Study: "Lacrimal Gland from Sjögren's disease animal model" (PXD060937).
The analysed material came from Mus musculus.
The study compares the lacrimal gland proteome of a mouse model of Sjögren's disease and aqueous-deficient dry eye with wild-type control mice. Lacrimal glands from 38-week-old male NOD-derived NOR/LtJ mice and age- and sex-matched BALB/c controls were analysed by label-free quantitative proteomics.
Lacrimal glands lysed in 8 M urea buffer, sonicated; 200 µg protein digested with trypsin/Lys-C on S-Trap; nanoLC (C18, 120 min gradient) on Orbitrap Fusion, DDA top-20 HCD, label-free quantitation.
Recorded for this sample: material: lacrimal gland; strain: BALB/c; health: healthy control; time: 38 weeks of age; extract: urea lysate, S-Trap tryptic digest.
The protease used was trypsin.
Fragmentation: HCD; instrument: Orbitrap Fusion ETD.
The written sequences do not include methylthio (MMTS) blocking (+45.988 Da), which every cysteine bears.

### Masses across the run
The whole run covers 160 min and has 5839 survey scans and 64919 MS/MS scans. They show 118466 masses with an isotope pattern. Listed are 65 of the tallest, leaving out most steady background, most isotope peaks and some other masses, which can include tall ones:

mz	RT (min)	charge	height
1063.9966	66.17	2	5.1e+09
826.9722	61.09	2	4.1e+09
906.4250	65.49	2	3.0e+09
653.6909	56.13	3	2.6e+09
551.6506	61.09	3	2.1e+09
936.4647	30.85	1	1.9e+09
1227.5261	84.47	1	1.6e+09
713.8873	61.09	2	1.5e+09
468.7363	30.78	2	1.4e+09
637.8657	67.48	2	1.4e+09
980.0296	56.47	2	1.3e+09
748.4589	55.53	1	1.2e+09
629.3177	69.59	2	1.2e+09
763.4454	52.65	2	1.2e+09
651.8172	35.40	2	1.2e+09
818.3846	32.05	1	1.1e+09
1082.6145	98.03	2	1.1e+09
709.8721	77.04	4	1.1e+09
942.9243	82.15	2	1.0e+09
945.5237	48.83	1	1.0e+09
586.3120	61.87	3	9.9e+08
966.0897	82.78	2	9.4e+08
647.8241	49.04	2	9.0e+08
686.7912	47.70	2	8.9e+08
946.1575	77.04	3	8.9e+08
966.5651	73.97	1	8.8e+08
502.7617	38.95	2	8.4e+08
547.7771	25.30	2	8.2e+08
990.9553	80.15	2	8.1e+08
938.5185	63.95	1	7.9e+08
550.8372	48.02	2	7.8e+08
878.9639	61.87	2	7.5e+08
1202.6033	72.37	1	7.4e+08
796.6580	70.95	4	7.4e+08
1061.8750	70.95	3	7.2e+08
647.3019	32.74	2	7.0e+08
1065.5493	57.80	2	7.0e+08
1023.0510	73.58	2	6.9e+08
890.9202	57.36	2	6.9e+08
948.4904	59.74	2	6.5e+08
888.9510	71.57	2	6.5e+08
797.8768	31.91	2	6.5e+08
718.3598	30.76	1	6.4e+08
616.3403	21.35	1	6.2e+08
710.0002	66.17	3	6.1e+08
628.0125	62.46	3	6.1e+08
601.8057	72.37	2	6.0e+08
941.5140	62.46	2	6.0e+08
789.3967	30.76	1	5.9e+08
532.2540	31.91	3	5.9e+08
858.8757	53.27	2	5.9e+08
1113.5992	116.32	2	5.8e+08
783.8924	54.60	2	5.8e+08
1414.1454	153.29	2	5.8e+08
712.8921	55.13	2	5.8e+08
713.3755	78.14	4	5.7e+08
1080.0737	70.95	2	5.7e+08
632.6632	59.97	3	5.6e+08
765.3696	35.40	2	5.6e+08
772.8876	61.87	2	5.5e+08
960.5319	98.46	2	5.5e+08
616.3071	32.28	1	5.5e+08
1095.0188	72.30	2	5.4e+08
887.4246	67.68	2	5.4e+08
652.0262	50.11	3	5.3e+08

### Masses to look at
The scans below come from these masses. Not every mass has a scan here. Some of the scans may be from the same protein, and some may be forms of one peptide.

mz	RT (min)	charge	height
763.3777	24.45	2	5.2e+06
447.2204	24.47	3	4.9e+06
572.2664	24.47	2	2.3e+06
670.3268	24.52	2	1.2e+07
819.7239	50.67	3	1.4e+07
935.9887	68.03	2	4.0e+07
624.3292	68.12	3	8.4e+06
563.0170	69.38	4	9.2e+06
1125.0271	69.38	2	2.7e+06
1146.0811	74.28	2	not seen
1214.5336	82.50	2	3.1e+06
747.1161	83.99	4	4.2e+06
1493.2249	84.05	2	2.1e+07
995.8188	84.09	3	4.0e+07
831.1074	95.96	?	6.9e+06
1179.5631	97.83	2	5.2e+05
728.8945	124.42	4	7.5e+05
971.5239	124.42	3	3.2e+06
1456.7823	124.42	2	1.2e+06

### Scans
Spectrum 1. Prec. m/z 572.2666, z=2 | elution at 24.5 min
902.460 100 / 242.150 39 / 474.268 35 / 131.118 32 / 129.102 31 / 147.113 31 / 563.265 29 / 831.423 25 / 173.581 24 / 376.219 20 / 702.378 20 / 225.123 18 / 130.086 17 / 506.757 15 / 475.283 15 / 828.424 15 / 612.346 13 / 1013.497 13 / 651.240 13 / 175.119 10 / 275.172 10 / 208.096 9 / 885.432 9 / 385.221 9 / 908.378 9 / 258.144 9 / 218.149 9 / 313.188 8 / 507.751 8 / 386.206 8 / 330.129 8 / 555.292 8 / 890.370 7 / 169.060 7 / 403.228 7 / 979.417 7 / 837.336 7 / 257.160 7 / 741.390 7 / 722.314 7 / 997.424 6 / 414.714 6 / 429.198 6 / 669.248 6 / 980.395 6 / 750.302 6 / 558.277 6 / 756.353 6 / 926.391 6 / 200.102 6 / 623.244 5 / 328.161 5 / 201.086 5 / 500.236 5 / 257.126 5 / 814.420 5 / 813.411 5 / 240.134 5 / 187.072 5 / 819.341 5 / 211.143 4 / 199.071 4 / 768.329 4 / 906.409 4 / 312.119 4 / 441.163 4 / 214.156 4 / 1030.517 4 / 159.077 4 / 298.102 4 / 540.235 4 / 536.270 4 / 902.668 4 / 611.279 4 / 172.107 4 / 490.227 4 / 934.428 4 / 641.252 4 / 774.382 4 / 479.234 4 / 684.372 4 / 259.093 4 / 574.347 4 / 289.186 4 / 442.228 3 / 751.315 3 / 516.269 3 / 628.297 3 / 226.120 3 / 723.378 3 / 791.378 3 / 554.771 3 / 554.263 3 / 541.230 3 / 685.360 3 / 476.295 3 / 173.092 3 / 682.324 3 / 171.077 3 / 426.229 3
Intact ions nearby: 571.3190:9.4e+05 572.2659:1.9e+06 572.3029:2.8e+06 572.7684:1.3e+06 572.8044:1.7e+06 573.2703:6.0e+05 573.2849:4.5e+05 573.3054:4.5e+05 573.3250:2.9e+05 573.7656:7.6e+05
Interpretation: EGESEHVSAAK
Conf.: 99%
Fragment ions: 129.102 -> y1-H2O, 130.086 -> y1-NH3, 147.113 -> y1, 159.077 -> a2, 169.060 -> b2-H2O, 187.072 -> b2, 218.149 -> y2, 240.134 -> int(VSA-H2O), 258.144 -> int(VSA), 289.186 -> y3, 298.102 -> b3-H2O, 376.219 -> y4, 414.714 -> y8++, 475.283 -> y5, 479.234 -> y9++, 507.751 -> y10++, 563.265 -> prec-H2O++, 612.346 -> y6, 641.252 -> a6, 651.240 -> b6-H2O, 669.248 -> b6, 723.378 -> y7-H2O, 741.390 -> y7, 750.302 -> b7-H2O, 828.424 -> y8, 837.336 -> b8-H2O, 908.378 -> b9-H2O, 926.391 -> b9, 979.417 -> b10-H2O, 997.424 -> b10

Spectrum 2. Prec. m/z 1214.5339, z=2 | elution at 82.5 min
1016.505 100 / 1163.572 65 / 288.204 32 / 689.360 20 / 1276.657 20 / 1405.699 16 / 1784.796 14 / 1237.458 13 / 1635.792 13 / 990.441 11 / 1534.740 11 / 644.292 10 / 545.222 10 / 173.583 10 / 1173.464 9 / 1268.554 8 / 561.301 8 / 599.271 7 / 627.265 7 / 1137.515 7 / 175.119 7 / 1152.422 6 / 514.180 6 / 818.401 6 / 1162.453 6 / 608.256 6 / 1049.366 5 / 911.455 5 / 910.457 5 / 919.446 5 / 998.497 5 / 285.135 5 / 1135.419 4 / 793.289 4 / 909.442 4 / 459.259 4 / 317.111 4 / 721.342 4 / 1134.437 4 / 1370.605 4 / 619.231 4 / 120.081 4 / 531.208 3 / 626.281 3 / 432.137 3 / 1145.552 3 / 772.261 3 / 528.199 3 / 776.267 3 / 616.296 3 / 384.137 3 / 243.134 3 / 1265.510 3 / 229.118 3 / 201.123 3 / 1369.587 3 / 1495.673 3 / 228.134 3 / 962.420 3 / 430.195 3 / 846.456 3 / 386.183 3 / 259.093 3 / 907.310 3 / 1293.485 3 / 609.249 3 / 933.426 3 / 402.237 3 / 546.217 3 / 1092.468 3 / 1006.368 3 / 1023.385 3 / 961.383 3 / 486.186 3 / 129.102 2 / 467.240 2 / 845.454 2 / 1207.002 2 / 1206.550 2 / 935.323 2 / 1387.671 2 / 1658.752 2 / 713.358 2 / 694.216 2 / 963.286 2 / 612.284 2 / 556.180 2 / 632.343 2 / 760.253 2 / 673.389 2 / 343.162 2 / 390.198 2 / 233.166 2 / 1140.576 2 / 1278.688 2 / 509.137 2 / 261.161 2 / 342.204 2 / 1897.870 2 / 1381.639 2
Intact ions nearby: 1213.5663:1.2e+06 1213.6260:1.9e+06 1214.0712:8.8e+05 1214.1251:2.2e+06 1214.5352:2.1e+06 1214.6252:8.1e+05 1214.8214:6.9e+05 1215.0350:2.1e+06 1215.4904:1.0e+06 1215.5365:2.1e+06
Interpretation: VDSDNLCTEEIFPTEGAGTDLR
Conf.: 99%
Fragment ions: 120.081 -> imm F, 175.119 -> y1, 201.123 -> int(DL-CO), 228.134 -> int(NL), 229.118 -> int(DL), 233.166 -> int(IF-CO), 243.134 -> int(EI), 259.093 -> int(EE), 261.161 -> int(IF), 288.204 -> y2, 317.111 -> int(SDN), 343.162 -> int(DNL), 430.195 -> int(SDNL), 432.137 -> int(DSDN), 509.137 -> int(CTEE), 514.180 -> b5-NH3, 531.208 -> b5, 561.301 -> y5, 616.296 -> a6, 626.281 -> b6-H2O, 627.265 -> b6-NH3, 632.343 -> y6, 644.292 -> b6, 689.360 -> y7, 776.267 -> b7-NH3, 793.289 -> b7, 818.401 -> y8, 919.446 -> y9, 998.497 -> y10-H2O, 1016.505 -> y10, 1023.385 -> b9, 1145.552 -> y11-H2O, 1152.422 -> b10, 1163.572 -> y11, 1265.510 -> b11, 1276.657 -> y12, 1405.699 -> y13, 1534.740 -> y14, 1635.792 -> y15, 1784.796 -> y16, 1897.870 -> y17
Another precursor seems to contribute: DMHGDSEYNIMFGPDICGPGTK [z=2] - 384.137 -> b3, 402.237 -> y4, 459.259 -> y5, 556.180 -> b5, 608.256 -> y6, 721.342 -> y7, 772.261 -> b7, 933.426 -> y9, 935.323 -> b8, 990.441 -> y10, 1049.366 -> b9, 1137.515 -> y11, 1162.453 -> b10, 1268.554 -> y12, 1293.485 -> b11, 1381.639 -> y13, 1495.673 -> y14, 1658.752 -> y15

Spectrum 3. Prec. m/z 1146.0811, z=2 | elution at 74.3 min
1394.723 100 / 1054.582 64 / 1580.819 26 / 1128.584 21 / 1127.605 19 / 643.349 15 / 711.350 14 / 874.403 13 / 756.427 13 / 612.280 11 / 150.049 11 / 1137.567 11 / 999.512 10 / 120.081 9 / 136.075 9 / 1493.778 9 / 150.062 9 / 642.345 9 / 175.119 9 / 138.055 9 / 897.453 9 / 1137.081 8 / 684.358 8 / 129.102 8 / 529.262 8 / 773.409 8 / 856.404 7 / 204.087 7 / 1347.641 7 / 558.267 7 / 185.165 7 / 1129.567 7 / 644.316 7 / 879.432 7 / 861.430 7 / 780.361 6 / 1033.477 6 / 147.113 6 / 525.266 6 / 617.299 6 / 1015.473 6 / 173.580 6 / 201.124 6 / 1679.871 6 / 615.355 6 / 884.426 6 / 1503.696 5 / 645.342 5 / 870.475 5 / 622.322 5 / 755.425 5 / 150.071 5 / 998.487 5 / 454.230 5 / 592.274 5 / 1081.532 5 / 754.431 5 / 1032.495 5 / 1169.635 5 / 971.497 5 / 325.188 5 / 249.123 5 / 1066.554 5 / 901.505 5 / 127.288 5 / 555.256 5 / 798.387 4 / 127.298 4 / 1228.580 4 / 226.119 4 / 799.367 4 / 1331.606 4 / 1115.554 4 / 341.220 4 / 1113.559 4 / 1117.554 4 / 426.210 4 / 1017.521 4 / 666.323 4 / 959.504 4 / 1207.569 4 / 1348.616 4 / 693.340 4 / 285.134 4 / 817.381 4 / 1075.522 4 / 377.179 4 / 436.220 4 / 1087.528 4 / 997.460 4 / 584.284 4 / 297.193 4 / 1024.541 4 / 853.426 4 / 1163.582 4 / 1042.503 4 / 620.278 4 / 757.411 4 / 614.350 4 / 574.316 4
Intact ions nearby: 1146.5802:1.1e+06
Interpretation: WAEGPAVSVPQDPALQAGGWVR
Conf.: 90%
Fragment ions: 175.119 -> y1, 226.119 -> int(GPA), 325.188 -> int(VPQ), 574.316 -> y5, 584.284 -> a6, 612.280 -> b6, 622.322 -> int(PQDPAL), 645.342 -> y6, 693.340 -> b7-H2O, 711.350 -> b7, 773.409 -> y7, 780.361 -> b8-H2O, 798.387 -> b8, 879.432 -> b9-H2O, 897.453 -> b9, 1017.521 -> y20++, 1054.582 -> y10, 1137.081 -> prec-H2O++, 1137.567 -> prec-NH3++, 1394.723 -> y13, 1493.778 -> y14, 1580.819 -> y15, 1679.871 -> y16

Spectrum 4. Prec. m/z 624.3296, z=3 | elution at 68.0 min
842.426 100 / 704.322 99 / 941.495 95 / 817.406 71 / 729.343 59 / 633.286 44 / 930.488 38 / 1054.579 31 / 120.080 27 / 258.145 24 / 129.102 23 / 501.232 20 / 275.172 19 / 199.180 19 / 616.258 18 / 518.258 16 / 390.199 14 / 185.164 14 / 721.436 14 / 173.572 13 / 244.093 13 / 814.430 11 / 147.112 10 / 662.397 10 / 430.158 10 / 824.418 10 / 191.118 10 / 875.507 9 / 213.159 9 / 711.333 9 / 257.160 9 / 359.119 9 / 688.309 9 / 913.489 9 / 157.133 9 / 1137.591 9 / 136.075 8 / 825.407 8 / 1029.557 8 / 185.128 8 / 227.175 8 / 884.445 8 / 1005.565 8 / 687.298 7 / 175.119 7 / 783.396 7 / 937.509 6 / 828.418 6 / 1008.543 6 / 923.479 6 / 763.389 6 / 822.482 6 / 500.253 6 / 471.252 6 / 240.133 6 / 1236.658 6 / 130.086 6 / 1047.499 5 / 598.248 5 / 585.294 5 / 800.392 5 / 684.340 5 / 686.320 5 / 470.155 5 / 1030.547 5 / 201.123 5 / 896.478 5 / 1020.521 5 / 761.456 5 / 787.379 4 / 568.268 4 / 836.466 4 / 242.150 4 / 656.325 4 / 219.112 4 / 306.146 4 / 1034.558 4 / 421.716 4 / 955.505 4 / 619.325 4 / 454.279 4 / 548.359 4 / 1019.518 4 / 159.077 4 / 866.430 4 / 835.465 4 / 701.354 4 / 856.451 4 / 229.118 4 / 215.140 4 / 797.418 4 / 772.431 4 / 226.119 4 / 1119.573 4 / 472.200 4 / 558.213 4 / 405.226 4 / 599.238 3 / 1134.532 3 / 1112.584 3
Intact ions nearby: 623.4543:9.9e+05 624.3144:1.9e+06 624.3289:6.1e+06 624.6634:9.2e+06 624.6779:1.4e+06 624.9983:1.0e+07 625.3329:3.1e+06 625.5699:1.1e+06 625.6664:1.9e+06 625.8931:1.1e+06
Interpretation: KEQDDLLVLLADQDQK
Conf.: 99%
Fragment ions: 129.102 -> y1-H2O, 130.086 -> y1-NH3, 147.112 -> y1, 185.164 -> int(LV-CO), 199.180 -> int(LL-CO), 201.123 -> int(DL-CO), 213.159 -> int(LV), 227.175 -> int(LL), 229.118 -> int(DL), 240.133 -> b2-H2O, 244.093 -> int(QD), 257.160 -> y2-H2O, 258.145 -> b2, 275.172 -> y2, 359.119 -> int(QDD), 390.199 -> y3, 421.716 -> b7++, 430.158 -> int(ADQD), 471.252 -> b8++, 501.232 -> b4, 518.258 -> y4, 598.248 -> b5-H2O, 616.258 -> b5, 633.286 -> y5, 687.298 -> y6-NH3, 704.322 -> y6, 711.333 -> b6-H2O, 729.343 -> b6, 814.430 -> a7, 817.406 -> y7, 824.418 -> b7-H2O, 825.407 -> b7-NH3, 842.426 -> b7, 923.479 -> b8-H2O, 930.488 -> y8, 941.495 -> b8, 1029.557 -> y9, 1054.579 -> b9
Another precursor seems to contribute: ALIQYFSPYVSADMHK [z=3] - 185.128 -> b2, 688.309 -> y6, 787.379 -> y7, 1047.499 -> y9, 1134.532 -> y10

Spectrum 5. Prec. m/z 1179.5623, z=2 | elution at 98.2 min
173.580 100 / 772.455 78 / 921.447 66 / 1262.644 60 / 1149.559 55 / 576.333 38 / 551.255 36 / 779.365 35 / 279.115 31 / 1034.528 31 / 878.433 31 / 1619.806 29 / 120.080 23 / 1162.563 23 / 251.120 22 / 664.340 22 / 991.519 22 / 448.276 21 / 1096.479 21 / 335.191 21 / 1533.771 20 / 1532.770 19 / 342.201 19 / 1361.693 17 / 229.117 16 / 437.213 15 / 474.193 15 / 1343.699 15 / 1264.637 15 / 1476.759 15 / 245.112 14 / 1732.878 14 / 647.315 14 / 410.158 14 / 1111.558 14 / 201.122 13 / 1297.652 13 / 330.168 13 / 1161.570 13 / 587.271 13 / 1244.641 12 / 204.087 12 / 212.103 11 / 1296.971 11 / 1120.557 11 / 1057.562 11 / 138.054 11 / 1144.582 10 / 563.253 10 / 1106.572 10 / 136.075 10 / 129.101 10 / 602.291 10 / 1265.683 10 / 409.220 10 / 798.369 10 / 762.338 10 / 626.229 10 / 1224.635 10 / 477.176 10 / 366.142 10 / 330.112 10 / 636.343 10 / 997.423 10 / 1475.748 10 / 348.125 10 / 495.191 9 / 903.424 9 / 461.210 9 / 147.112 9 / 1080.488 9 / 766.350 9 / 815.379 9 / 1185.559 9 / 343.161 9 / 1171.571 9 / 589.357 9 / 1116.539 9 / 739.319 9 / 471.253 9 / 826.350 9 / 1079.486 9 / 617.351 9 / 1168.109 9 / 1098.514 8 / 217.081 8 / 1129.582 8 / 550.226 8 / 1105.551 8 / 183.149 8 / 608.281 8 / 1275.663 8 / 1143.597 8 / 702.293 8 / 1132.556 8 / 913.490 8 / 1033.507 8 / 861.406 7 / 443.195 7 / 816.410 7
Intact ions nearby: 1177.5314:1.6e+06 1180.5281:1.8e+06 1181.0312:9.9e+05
Interpretation: MFMSELSGNVIDICPVGALTSK
Conf.: 99%
Fragment ions: 120.080 -> imm F, 129.101 -> y1-H2O, 147.112 -> y1, 201.122 -> int(LS), 217.081 -> int(SE), 229.117 -> int(ID), 251.120 -> a2, 279.115 -> b2, 335.191 -> y3, 342.201 -> int(IDI), 410.158 -> b3, 448.276 -> y4, 495.191 -> int(FMSE), 576.333 -> y6, 626.229 -> b5, 739.319 -> b6, 772.455 -> y8, 826.350 -> b7, 921.447 -> y9, 997.423 -> b9, 1034.528 -> y10, 1096.479 -> b10, 1132.556 -> y11-NH3, 1149.559 -> y11, 1244.641 -> y12-H2O, 1262.644 -> y12, 1343.699 -> y13-H2O, 1361.693 -> y13, 1475.748 -> y14, 1476.759 -> y14 M+1, 1532.770 -> y15, 1533.771 -> y15 M+1, 1619.806 -> y16, 1732.878 -> y17

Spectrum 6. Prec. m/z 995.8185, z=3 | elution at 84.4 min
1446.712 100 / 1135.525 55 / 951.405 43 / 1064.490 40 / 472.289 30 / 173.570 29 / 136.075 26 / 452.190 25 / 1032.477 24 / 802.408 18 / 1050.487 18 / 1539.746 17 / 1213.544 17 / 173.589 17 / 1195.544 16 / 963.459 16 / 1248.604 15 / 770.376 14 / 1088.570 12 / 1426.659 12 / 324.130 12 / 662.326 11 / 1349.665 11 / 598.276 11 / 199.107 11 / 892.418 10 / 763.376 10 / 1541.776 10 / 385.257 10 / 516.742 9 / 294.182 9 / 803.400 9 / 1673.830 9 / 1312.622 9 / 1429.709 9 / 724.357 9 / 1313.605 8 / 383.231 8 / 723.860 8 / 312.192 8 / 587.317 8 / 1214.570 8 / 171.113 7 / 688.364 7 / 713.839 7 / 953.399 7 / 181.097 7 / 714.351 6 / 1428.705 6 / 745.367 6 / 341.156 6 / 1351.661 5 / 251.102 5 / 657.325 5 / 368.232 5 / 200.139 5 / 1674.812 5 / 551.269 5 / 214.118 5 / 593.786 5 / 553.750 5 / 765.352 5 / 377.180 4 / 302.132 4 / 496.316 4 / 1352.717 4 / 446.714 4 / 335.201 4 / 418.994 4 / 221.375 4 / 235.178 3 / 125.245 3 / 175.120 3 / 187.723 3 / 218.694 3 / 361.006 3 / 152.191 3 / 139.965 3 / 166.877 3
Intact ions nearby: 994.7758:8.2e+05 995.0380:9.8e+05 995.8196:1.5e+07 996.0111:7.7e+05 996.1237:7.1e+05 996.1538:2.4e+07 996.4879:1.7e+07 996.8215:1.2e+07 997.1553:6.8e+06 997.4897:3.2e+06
Interpretation: ADHQPLTEASYVNLPTIALCNTDSPLR
Conf.: 99%
Fragment ions: 136.075 -> imm Y, 171.113 -> int(PT-CO), 175.120 -> y1, 181.097 -> int(PT-H2O), 199.107 -> int(PT), 214.118 -> int(VN), 251.102 -> int(SY), 294.182 -> int(PLT-H2O), 312.192 -> int(PLT), 324.130 -> b3, 368.232 -> y3-NH3, 377.180 -> int(YVN), 383.231 -> int(PTIA), 385.257 -> y3, 446.714 -> b8++, 452.190 -> b4, 472.289 -> y4, 496.316 -> int(PTIAL), 516.742 -> b10-H2O++, 587.317 -> y5, 598.276 -> b11-H2O++, 662.326 -> b6, 688.364 -> y6, 713.839 -> b13++, 723.860 -> y13++, 724.357 -> y13++ M+1, 745.367 -> b7-H2O, 763.376 -> b7, 770.376 -> b14++, 802.408 -> y7, 892.418 -> b8, 951.405 -> y8, 963.459 -> b9, 1032.477 -> b10-H2O, 1050.487 -> b10, 1064.490 -> y9, 1135.525 -> y10, 1195.544 -> b11-H2O, 1213.544 -> b11, 1248.604 -> y11, 1312.622 -> b12, 1349.665 -> y12, 1426.659 -> b13, 1428.705 -> y13-H2O, 1429.709 -> y13-H2O M+1, 1446.712 -> y13, 1539.746 -> b14, 1541.776 -> y14-H2O, 1673.830 -> y15

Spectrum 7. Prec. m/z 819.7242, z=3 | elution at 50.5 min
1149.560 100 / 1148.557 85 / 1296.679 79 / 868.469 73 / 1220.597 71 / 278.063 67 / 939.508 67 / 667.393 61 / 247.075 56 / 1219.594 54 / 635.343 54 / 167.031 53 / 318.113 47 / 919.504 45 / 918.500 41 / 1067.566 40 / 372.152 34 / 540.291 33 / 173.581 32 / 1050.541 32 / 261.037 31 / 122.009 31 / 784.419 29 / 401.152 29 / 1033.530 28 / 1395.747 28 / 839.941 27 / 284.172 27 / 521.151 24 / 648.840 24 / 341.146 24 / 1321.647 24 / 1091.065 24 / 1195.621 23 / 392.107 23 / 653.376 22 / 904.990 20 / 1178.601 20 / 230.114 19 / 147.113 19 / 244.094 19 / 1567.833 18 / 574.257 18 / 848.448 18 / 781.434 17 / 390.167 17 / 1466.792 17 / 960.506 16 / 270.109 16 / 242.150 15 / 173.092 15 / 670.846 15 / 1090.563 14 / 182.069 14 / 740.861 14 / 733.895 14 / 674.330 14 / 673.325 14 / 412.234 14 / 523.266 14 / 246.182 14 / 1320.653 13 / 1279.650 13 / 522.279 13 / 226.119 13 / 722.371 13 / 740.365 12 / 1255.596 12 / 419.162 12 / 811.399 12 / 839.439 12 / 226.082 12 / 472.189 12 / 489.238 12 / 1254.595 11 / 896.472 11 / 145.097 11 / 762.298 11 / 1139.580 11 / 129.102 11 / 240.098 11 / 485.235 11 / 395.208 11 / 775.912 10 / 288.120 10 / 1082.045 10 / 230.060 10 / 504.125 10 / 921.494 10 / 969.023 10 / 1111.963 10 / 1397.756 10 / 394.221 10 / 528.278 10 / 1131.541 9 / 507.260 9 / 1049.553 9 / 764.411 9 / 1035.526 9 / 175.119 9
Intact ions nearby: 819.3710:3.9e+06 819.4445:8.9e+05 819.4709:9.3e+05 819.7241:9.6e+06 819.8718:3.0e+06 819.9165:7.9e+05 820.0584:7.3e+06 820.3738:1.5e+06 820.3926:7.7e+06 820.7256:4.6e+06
Interpretation: CQNEQLQTAVTQQASQIQQHK
Conf.: 99%
Fragment ions: 122.009 -> a1, 129.102 -> y1-H2O, 145.097 -> int(TA-CO), 147.113 -> y1, 173.092 -> int(TA), 226.082 -> int(NE-H2O), 230.114 -> int(QT), 242.150 -> int(QL), 244.094 -> int(NE), 261.037 -> b2-NH3, 278.063 -> b2, 284.172 -> y2, 372.152 -> int(QNE), 392.107 -> b3, 394.221 -> y3-H2O, 395.208 -> y3-NH3, 412.234 -> y3, 485.235 -> int(NEQL), 504.125 -> b4-NH3, 521.151 -> b4, 522.279 -> y4-H2O, 523.266 -> y4-NH3, 540.291 -> y4, 648.840 -> y11++, 653.376 -> y5, 733.895 -> y13++, 762.298 -> b6, 764.411 -> y6-NH3, 775.912 -> y14-NH3++, 781.434 -> y6, 784.419 -> y14++, 839.439 -> y15-H2O++, 839.941 -> y15-NH3++, 848.448 -> y15++, 868.469 -> y7, 896.472 -> y16-NH3++, 904.990 -> y16++, 921.494 -> y8-H2O, 939.508 -> y8, 960.506 -> y17-NH3++, 969.023 -> y17++, 1033.530 -> y18++, 1049.553 -> y9-H2O, 1050.541 -> y9-NH3, 1067.566 -> y9, 1082.045 -> y19-NH3++, 1090.563 -> y19++, 1091.065 -> y19++ M+1, 1178.601 -> y10-NH3, 1195.621 -> y10, 1279.650 -> y11-NH3, 1296.679 -> y11, 1395.747 -> y12, 1466.792 -> y13, 1567.833 -> y14

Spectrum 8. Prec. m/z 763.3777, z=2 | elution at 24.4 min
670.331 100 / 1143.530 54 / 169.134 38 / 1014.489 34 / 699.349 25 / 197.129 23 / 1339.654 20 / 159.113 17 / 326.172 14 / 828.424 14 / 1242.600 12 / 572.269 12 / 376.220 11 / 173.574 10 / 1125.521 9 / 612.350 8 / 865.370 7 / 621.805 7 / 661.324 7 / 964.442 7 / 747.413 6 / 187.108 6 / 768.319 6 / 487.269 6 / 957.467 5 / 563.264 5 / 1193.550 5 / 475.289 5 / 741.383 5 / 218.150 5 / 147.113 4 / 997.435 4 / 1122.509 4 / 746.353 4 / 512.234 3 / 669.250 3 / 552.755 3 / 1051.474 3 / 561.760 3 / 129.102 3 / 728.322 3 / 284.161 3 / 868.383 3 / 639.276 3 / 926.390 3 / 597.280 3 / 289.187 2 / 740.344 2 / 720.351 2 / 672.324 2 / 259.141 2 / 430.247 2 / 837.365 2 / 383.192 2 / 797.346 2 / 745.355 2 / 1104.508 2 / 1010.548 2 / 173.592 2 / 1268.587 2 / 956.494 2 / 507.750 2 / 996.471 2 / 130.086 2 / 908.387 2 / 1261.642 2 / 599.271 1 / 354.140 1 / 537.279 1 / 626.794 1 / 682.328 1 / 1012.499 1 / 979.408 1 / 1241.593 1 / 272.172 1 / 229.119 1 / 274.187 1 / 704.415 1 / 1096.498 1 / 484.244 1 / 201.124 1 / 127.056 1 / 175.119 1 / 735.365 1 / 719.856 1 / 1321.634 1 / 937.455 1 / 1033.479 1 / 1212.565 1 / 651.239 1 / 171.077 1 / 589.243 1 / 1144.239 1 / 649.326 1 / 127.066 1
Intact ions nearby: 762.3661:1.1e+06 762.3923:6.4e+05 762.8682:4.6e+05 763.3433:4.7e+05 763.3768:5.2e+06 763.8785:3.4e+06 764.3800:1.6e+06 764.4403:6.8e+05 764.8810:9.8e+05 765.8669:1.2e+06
Relative to scan 1, this peptide measures about 382.22 Da heavier. The peaks in common include that scan's y1, y2, y3, y4, y5, y6, y8 and y10++. Moved by the same mass, divided by the ion's charge: scan 1's b6 to 1051.474 (b10 here), y9++ to 670.331 (y13++ here).
Interpretation: SVPVEGESEHVSAAK
Conf.: 99%
Fragment ions: 129.102 -> y1-H2O, 130.086 -> y1-NH3, 147.113 -> y1, 159.113 -> a2, 169.134 -> int(VP-CO), 187.108 -> b2, 197.129 -> int(VP), 201.124 -> y2-NH3, 218.150 -> y2, 229.119 -> int(VE), 284.161 -> b3, 289.187 -> y3, 326.172 -> int(PVE), 354.140 -> int(SEH), 376.220 -> y4, 383.192 -> int(PVEG), 475.289 -> y5, 507.750 -> y10++, 512.234 -> int(PVEGE), 563.264 -> y11-H2O++, 572.269 -> y11++, 599.271 -> int(PVEGES), 612.350 -> y6, 621.805 -> y12++, 661.324 -> y13-H2O++, 670.331 -> y13++, 828.424 -> y8, 957.467 -> y9, 996.471 -> y10-H2O, 1014.489 -> y10, 1051.474 -> b10, 1125.521 -> y11-H2O, 1143.530 -> y11, 1242.600 -> y12, 1321.634 -> y13-H2O, 1339.654 -> y13

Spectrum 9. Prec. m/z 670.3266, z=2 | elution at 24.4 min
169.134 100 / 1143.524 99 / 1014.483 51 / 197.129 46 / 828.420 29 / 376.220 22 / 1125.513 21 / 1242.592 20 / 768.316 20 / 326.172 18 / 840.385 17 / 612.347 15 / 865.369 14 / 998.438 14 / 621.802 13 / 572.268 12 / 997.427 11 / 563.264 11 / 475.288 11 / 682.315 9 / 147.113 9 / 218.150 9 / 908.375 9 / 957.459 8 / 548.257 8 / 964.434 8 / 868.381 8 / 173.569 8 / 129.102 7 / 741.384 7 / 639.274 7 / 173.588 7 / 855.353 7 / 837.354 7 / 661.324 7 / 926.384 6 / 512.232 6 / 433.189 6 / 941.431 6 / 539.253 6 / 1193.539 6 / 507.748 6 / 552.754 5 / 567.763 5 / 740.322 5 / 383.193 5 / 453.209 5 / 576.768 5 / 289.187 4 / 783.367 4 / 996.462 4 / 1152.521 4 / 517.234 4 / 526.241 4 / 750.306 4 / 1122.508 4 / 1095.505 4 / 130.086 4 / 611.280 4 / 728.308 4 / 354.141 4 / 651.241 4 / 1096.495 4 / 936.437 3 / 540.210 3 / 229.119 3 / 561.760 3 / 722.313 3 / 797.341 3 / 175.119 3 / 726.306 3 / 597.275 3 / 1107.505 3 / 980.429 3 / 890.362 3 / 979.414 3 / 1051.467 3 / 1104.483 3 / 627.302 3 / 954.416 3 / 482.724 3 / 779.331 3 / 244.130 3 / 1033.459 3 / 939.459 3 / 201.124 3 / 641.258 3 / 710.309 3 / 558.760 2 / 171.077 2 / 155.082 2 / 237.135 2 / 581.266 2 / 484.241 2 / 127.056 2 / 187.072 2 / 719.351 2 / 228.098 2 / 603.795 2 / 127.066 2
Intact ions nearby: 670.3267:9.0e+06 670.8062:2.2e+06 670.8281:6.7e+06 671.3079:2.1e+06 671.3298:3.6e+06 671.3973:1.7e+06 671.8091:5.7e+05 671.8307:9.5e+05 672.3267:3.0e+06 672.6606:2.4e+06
Compared with scan 8, this peptide measures about 186.10 Da lighter. Shared peaks include that scan's y8, y9, y10, y10++, y11, y11++, y12 and y12++. Shifted by that mass: scan 8's b10 to 865.369 (b8 here).
Interpretation: PVEGESEHVSAAK
Conf.: 99%
Fragment ions: 129.102 -> y1-H2O, 130.086 -> y1-NH3, 147.113 -> y1, 169.134 -> a2, 187.072 -> int(EG), 197.129 -> b2, 201.124 -> y2-NH3, 218.150 -> y2, 229.119 -> int(VE), 237.135 -> int(HV), 289.187 -> y3, 326.172 -> b3, 354.141 -> int(SEH), 376.220 -> y4, 383.193 -> b4, 433.189 -> b8++, 453.209 -> int(SEHV), 475.288 -> y5, 482.724 -> b9++, 484.241 -> a5, 507.748 -> y10++, 512.232 -> b5, 517.234 -> b10-H2O++, 526.241 -> b10++, 552.754 -> b11-H2O++, 561.760 -> b11++, 563.264 -> y11-H2O++, 572.268 -> y11++, 581.266 -> b6-H2O, 597.275 -> b12++, 612.347 -> y6, 621.802 -> y12++, 661.324 -> prec-H2O++, 710.309 -> b7-H2O, 728.308 -> b7, 741.384 -> y7, 828.420 -> y8, 865.369 -> b8, 936.437 -> a9, 939.459 -> y9-H2O, 957.459 -> y9, 964.434 -> b9, 996.462 -> y10-H2O, 1014.483 -> y10, 1033.459 -> b10-H2O, 1051.467 -> b10, 1104.483 -> b11-H2O, 1122.508 -> b11, 1125.513 -> y11-H2O, 1143.524 -> y11, 1193.539 -> b12, 1242.592 -> y12

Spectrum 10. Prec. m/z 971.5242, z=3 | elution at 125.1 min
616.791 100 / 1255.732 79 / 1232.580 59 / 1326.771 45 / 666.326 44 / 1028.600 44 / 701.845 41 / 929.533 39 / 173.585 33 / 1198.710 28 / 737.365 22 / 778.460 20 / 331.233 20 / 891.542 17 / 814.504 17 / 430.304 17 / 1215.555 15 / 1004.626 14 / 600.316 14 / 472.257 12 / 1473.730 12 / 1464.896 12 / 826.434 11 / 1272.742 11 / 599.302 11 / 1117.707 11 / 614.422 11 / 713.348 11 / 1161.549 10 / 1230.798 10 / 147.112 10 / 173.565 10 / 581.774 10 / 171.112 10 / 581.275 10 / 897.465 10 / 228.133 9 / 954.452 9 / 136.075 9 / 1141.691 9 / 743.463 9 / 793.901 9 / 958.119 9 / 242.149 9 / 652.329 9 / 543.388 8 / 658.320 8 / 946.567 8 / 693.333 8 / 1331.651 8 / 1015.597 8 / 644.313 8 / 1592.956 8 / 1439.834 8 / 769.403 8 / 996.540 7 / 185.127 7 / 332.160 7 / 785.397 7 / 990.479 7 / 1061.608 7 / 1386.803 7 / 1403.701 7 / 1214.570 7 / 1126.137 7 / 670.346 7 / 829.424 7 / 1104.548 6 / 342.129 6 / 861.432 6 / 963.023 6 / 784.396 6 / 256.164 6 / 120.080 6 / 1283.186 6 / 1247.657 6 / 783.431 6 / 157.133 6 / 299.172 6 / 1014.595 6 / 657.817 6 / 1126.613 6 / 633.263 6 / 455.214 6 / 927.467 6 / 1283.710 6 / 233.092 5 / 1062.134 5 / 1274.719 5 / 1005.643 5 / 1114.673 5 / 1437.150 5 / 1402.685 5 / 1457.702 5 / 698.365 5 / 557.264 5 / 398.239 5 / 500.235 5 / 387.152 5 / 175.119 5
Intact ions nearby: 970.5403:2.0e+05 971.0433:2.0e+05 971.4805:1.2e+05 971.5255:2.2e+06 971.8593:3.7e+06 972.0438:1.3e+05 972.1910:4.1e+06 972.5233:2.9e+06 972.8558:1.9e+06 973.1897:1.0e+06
Interpretation: VAGMLQNFEGNAVAAIAGGLVDAEALVALK
Conf.: 99%
Fragment ions: 120.080 -> imm F, 147.112 -> y1, 157.133 -> int(AI-CO), 171.112 -> b2, 185.127 -> int(AI), 228.133 -> b3, 242.149 -> int(LQ), 256.164 -> int(AAI), 299.172 -> int(IAGG), 331.233 -> y3, 387.152 -> int(DAEA), 430.304 -> y4, 472.257 -> b5, 543.388 -> y5, 600.316 -> b6, 614.422 -> y6, 743.463 -> y7, 814.504 -> y8, 861.432 -> b8, 929.533 -> y9, 990.479 -> b9, 1028.600 -> y10, 1141.691 -> y11, 1161.549 -> b11, 1198.710 -> y12, 1214.570 -> b12-H2O, 1215.555 -> b12-NH3, 1232.580 -> b12, 1255.732 -> y13, 1326.771 -> y14, 1331.651 -> b13, 1402.685 -> b14, 1439.834 -> y15, 1473.730 -> b15

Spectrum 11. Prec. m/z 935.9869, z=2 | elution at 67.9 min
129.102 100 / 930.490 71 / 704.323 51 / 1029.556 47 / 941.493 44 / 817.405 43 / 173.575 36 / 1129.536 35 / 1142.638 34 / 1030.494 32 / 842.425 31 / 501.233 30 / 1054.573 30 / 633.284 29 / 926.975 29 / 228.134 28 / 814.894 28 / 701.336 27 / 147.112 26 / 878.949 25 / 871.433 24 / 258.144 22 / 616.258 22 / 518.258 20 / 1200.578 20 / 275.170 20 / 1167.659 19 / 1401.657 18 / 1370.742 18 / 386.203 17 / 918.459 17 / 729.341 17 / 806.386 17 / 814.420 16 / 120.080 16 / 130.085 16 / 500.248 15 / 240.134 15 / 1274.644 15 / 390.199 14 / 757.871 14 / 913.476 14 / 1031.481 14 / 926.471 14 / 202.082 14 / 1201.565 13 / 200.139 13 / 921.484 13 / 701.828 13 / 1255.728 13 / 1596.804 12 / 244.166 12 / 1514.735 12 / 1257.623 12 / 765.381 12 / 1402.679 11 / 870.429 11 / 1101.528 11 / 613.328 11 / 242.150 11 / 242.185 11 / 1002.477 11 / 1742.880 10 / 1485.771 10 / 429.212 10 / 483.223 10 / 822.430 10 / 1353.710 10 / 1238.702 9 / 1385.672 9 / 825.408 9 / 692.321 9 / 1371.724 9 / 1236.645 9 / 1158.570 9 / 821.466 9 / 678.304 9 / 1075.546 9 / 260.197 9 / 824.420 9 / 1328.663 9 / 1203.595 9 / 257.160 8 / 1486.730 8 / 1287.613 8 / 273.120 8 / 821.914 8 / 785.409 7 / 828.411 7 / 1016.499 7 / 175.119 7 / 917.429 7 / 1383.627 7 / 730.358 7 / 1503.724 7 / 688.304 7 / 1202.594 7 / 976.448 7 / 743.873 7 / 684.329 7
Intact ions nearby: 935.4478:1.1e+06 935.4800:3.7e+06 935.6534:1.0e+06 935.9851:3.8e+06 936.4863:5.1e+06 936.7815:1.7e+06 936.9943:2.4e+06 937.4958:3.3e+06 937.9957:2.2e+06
The same neutral mass as scan 4, in a different charge state and at about the same time. The peaks in common include that scan's y2, y3, y4, y5, y6, y7, y8 and y9.
Interpretation: KEQDDLLVLLADQDQK
Conf.: 99%
Fragment ions: 129.102 -> y1-H2O, 130.085 -> y1-NH3, 147.112 -> y1, 240.134 -> b2-H2O, 257.160 -> y2-H2O, 258.144 -> b2, 275.170 -> y2, 386.203 -> b3, 390.199 -> y3, 483.223 -> b4-H2O, 500.248 -> y4-H2O, 501.233 -> b4, 518.258 -> y4, 616.258 -> b5, 633.284 -> y5, 704.323 -> y6, 729.341 -> b6, 817.405 -> y7, 824.420 -> b7-H2O, 825.408 -> b7-NH3, 842.425 -> b7, 913.476 -> y8-NH3, 926.975 -> prec-H2O++, 930.490 -> y8, 941.493 -> b8, 1029.556 -> y9, 1054.573 -> b9, 1142.638 -> y10, 1167.659 -> b10, 1238.702 -> b11, 1255.728 -> y11, 1353.710 -> b12, 1370.742 -> y12, 1485.771 -> y13, 1596.804 -> b14, 1742.880 -> y15

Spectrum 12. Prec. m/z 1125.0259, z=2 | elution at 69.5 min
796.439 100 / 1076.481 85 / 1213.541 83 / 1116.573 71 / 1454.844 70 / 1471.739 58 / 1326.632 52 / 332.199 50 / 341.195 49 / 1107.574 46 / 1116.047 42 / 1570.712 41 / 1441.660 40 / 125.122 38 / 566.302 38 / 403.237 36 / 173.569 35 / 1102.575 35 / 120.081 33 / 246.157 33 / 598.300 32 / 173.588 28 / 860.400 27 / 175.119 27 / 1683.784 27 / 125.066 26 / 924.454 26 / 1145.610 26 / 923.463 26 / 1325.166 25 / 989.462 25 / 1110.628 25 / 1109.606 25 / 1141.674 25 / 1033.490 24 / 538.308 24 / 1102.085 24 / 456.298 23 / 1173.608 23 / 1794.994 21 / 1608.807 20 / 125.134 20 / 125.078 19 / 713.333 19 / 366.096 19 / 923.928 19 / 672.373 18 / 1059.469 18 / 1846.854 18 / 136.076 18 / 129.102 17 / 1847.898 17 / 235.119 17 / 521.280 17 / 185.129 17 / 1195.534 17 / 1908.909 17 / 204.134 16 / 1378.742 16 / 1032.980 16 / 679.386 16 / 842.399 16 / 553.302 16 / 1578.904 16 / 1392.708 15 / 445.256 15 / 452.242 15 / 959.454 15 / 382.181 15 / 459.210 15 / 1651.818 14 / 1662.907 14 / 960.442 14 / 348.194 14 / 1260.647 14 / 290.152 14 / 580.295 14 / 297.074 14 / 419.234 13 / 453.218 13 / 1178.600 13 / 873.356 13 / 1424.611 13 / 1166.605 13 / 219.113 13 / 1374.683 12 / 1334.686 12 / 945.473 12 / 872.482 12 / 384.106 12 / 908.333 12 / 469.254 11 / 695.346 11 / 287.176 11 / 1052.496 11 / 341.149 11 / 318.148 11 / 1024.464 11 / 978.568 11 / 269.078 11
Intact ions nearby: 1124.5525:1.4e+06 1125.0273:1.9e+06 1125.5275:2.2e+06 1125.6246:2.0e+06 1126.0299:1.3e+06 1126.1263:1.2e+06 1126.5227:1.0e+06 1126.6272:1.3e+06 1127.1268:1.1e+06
Interpretation: LAFAYLEDLHSEFDEQHGK
Conf.: 99%
Fragment ions: 120.081 -> imm F, 129.102 -> y1-H2O, 136.076 -> imm Y, 185.129 -> b2, 204.134 -> y2, 290.152 -> int(AFA), 332.199 -> b3, 341.195 -> y3, 348.194 -> int(AYL), 382.181 -> int(FAY), 403.237 -> b4, 453.218 -> int(AFAY), 469.254 -> y4, 538.308 -> a5, 566.302 -> b5, 580.295 -> y5-H2O, 598.300 -> y5, 679.386 -> b6, 695.346 -> b12++, 713.333 -> y6, 842.399 -> y14++, 860.400 -> y7, 923.463 -> b8, 923.928 -> y15++, 959.454 -> y16++, 989.462 -> y8, 1024.464 -> y17-NH3++, 1032.980 -> y17++, 1033.490 -> y17++ M+1, 1059.469 -> y18-H2O++, 1076.481 -> y9, 1116.047 -> prec-H2O++, 1145.610 -> a10, 1173.608 -> b10, 1195.534 -> y10-H2O, 1213.541 -> y10, 1260.647 -> b11, 1326.632 -> y11, 1424.611 -> y12-NH3, 1441.660 -> y12, 1570.712 -> y13, 1683.784 -> y14, 1846.854 -> y15, 1908.909 -> b16
Another precursor seems to contribute: LVSRPQDALEGVILSPSLEAR [z=2] - 175.119 -> y1, 246.157 -> y2, 456.298 -> b4, 672.373 -> y6, 796.439 -> b7, 1109.606 -> b10, 1141.674 -> y11, 1454.844 -> y14, 1578.904 -> b15

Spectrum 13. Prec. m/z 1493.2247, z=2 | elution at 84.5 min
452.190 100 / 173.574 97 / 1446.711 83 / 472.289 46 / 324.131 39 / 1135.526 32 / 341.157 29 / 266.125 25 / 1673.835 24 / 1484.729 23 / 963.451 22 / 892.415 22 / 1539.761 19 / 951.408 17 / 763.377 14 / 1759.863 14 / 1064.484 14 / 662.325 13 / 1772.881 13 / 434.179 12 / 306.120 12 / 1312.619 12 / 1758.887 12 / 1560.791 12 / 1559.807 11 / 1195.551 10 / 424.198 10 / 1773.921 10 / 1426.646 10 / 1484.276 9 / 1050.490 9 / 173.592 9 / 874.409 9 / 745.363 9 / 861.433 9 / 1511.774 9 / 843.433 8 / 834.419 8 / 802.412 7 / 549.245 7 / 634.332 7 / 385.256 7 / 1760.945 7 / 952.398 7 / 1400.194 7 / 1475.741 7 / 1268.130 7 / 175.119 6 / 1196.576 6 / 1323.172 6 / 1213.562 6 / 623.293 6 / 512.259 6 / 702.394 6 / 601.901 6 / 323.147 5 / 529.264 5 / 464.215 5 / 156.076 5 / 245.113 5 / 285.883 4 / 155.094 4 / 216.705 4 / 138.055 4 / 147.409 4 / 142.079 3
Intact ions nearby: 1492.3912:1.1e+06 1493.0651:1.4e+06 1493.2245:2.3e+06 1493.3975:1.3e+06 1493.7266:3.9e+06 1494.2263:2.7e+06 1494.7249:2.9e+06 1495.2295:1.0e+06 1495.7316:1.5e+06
The same neutral mass as scan 6, in a different charge state and at about the same time. Shared peaks include scan 6's y3, y4, y7, y8, y9, y10, y13 and y15.
Interpretation: ADHQPLTEASYVNLPTIALCNTDSPLR
Conf.: 99%
Fragment ions: 175.119 -> y1, 266.125 -> int(HQ), 306.120 -> b3-H2O, 324.131 -> b3, 385.256 -> y3, 434.179 -> b4-H2O, 452.190 -> b4, 464.215 -> int(SYVN), 472.289 -> y4, 549.245 -> b5, 634.332 -> a6, 662.325 -> b6, 745.363 -> b7-H2O, 763.377 -> b7, 802.412 -> y7, 874.409 -> b8-H2O, 892.415 -> b8, 951.408 -> y8, 963.451 -> b9, 1050.490 -> b10, 1064.484 -> y9, 1135.526 -> y10, 1195.551 -> b11-H2O, 1213.562 -> b11, 1312.619 -> b12, 1323.172 -> y24-NH3++, 1400.194 -> y25++, 1426.646 -> b13, 1446.711 -> y13, 1484.729 -> prec-NH3++, 1539.761 -> b14, 1559.807 -> y14, 1673.835 -> y15, 1772.881 -> y16

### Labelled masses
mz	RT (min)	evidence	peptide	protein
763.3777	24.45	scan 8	SVPVEGESEHVSAAK	Uso1
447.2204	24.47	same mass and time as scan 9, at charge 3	PVEGESEHVSAAK	Uso1
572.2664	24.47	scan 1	EGESEHVSAAK	Uso1
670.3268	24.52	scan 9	PVEGESEHVSAAK	Uso1
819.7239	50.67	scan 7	CQNEQLQTAVTQQASQIQQHK	Uso1
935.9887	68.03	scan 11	KEQDDLLVLLADQDQK	Uso1
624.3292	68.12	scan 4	KEQDDLLVLLADQDQK	Uso1
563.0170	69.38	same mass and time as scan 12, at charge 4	LAFAYLEDLHSEFDEQHGK	Sec22b
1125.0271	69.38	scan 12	LAFAYLEDLHSEFDEQHGK	Sec22b
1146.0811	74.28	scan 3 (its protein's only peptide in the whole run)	WAEGPAVSVPQDPALQAGGWVR	Dennd11 (rests on one peptide)
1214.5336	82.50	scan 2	VDSDNLCTEEIFPTEGAGTDLR	Ndufs1
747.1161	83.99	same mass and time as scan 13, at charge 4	ADHQPLTEASYVNLPTIALCNTDSPLR	Rpsa
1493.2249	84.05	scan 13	ADHQPLTEASYVNLPTIALCNTDSPLR	Rpsa
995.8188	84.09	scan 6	ADHQPLTEASYVNLPTIALCNTDSPLR	Rpsa
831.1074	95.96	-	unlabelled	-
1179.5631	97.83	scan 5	MFMSELSGNVIDICPVGALTSK	Ndufs1
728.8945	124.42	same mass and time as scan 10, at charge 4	VAGMLQNFEGNAVAAIAGGLVDAEALVALK	Ndufs1
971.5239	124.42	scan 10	VAGMLQNFEGNAVAAIAGGLVDAEALVALK	Ndufs1
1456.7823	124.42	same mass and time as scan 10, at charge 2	VAGMLQNFEGNAVAAIAGGLVDAEALVALK	Ndufs1

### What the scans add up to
- Scans 1, 4, 7, 8, 9 and 11: 5 peptides of General vesicular transport factor p115 (Uso1, Q9Z1Z0). These scans cover residues 678-698, 828-842 and 904-919 of its 959 residues.
- Scans 2, 5 and 10: 3 peptides of NADH-ubiquinone oxidoreductase 75 kDa subunit, mitochondrial (Ndufs1, Q91VD9). These scans cover residues 213-234, 326-355 and 361-382 of its 727 residues.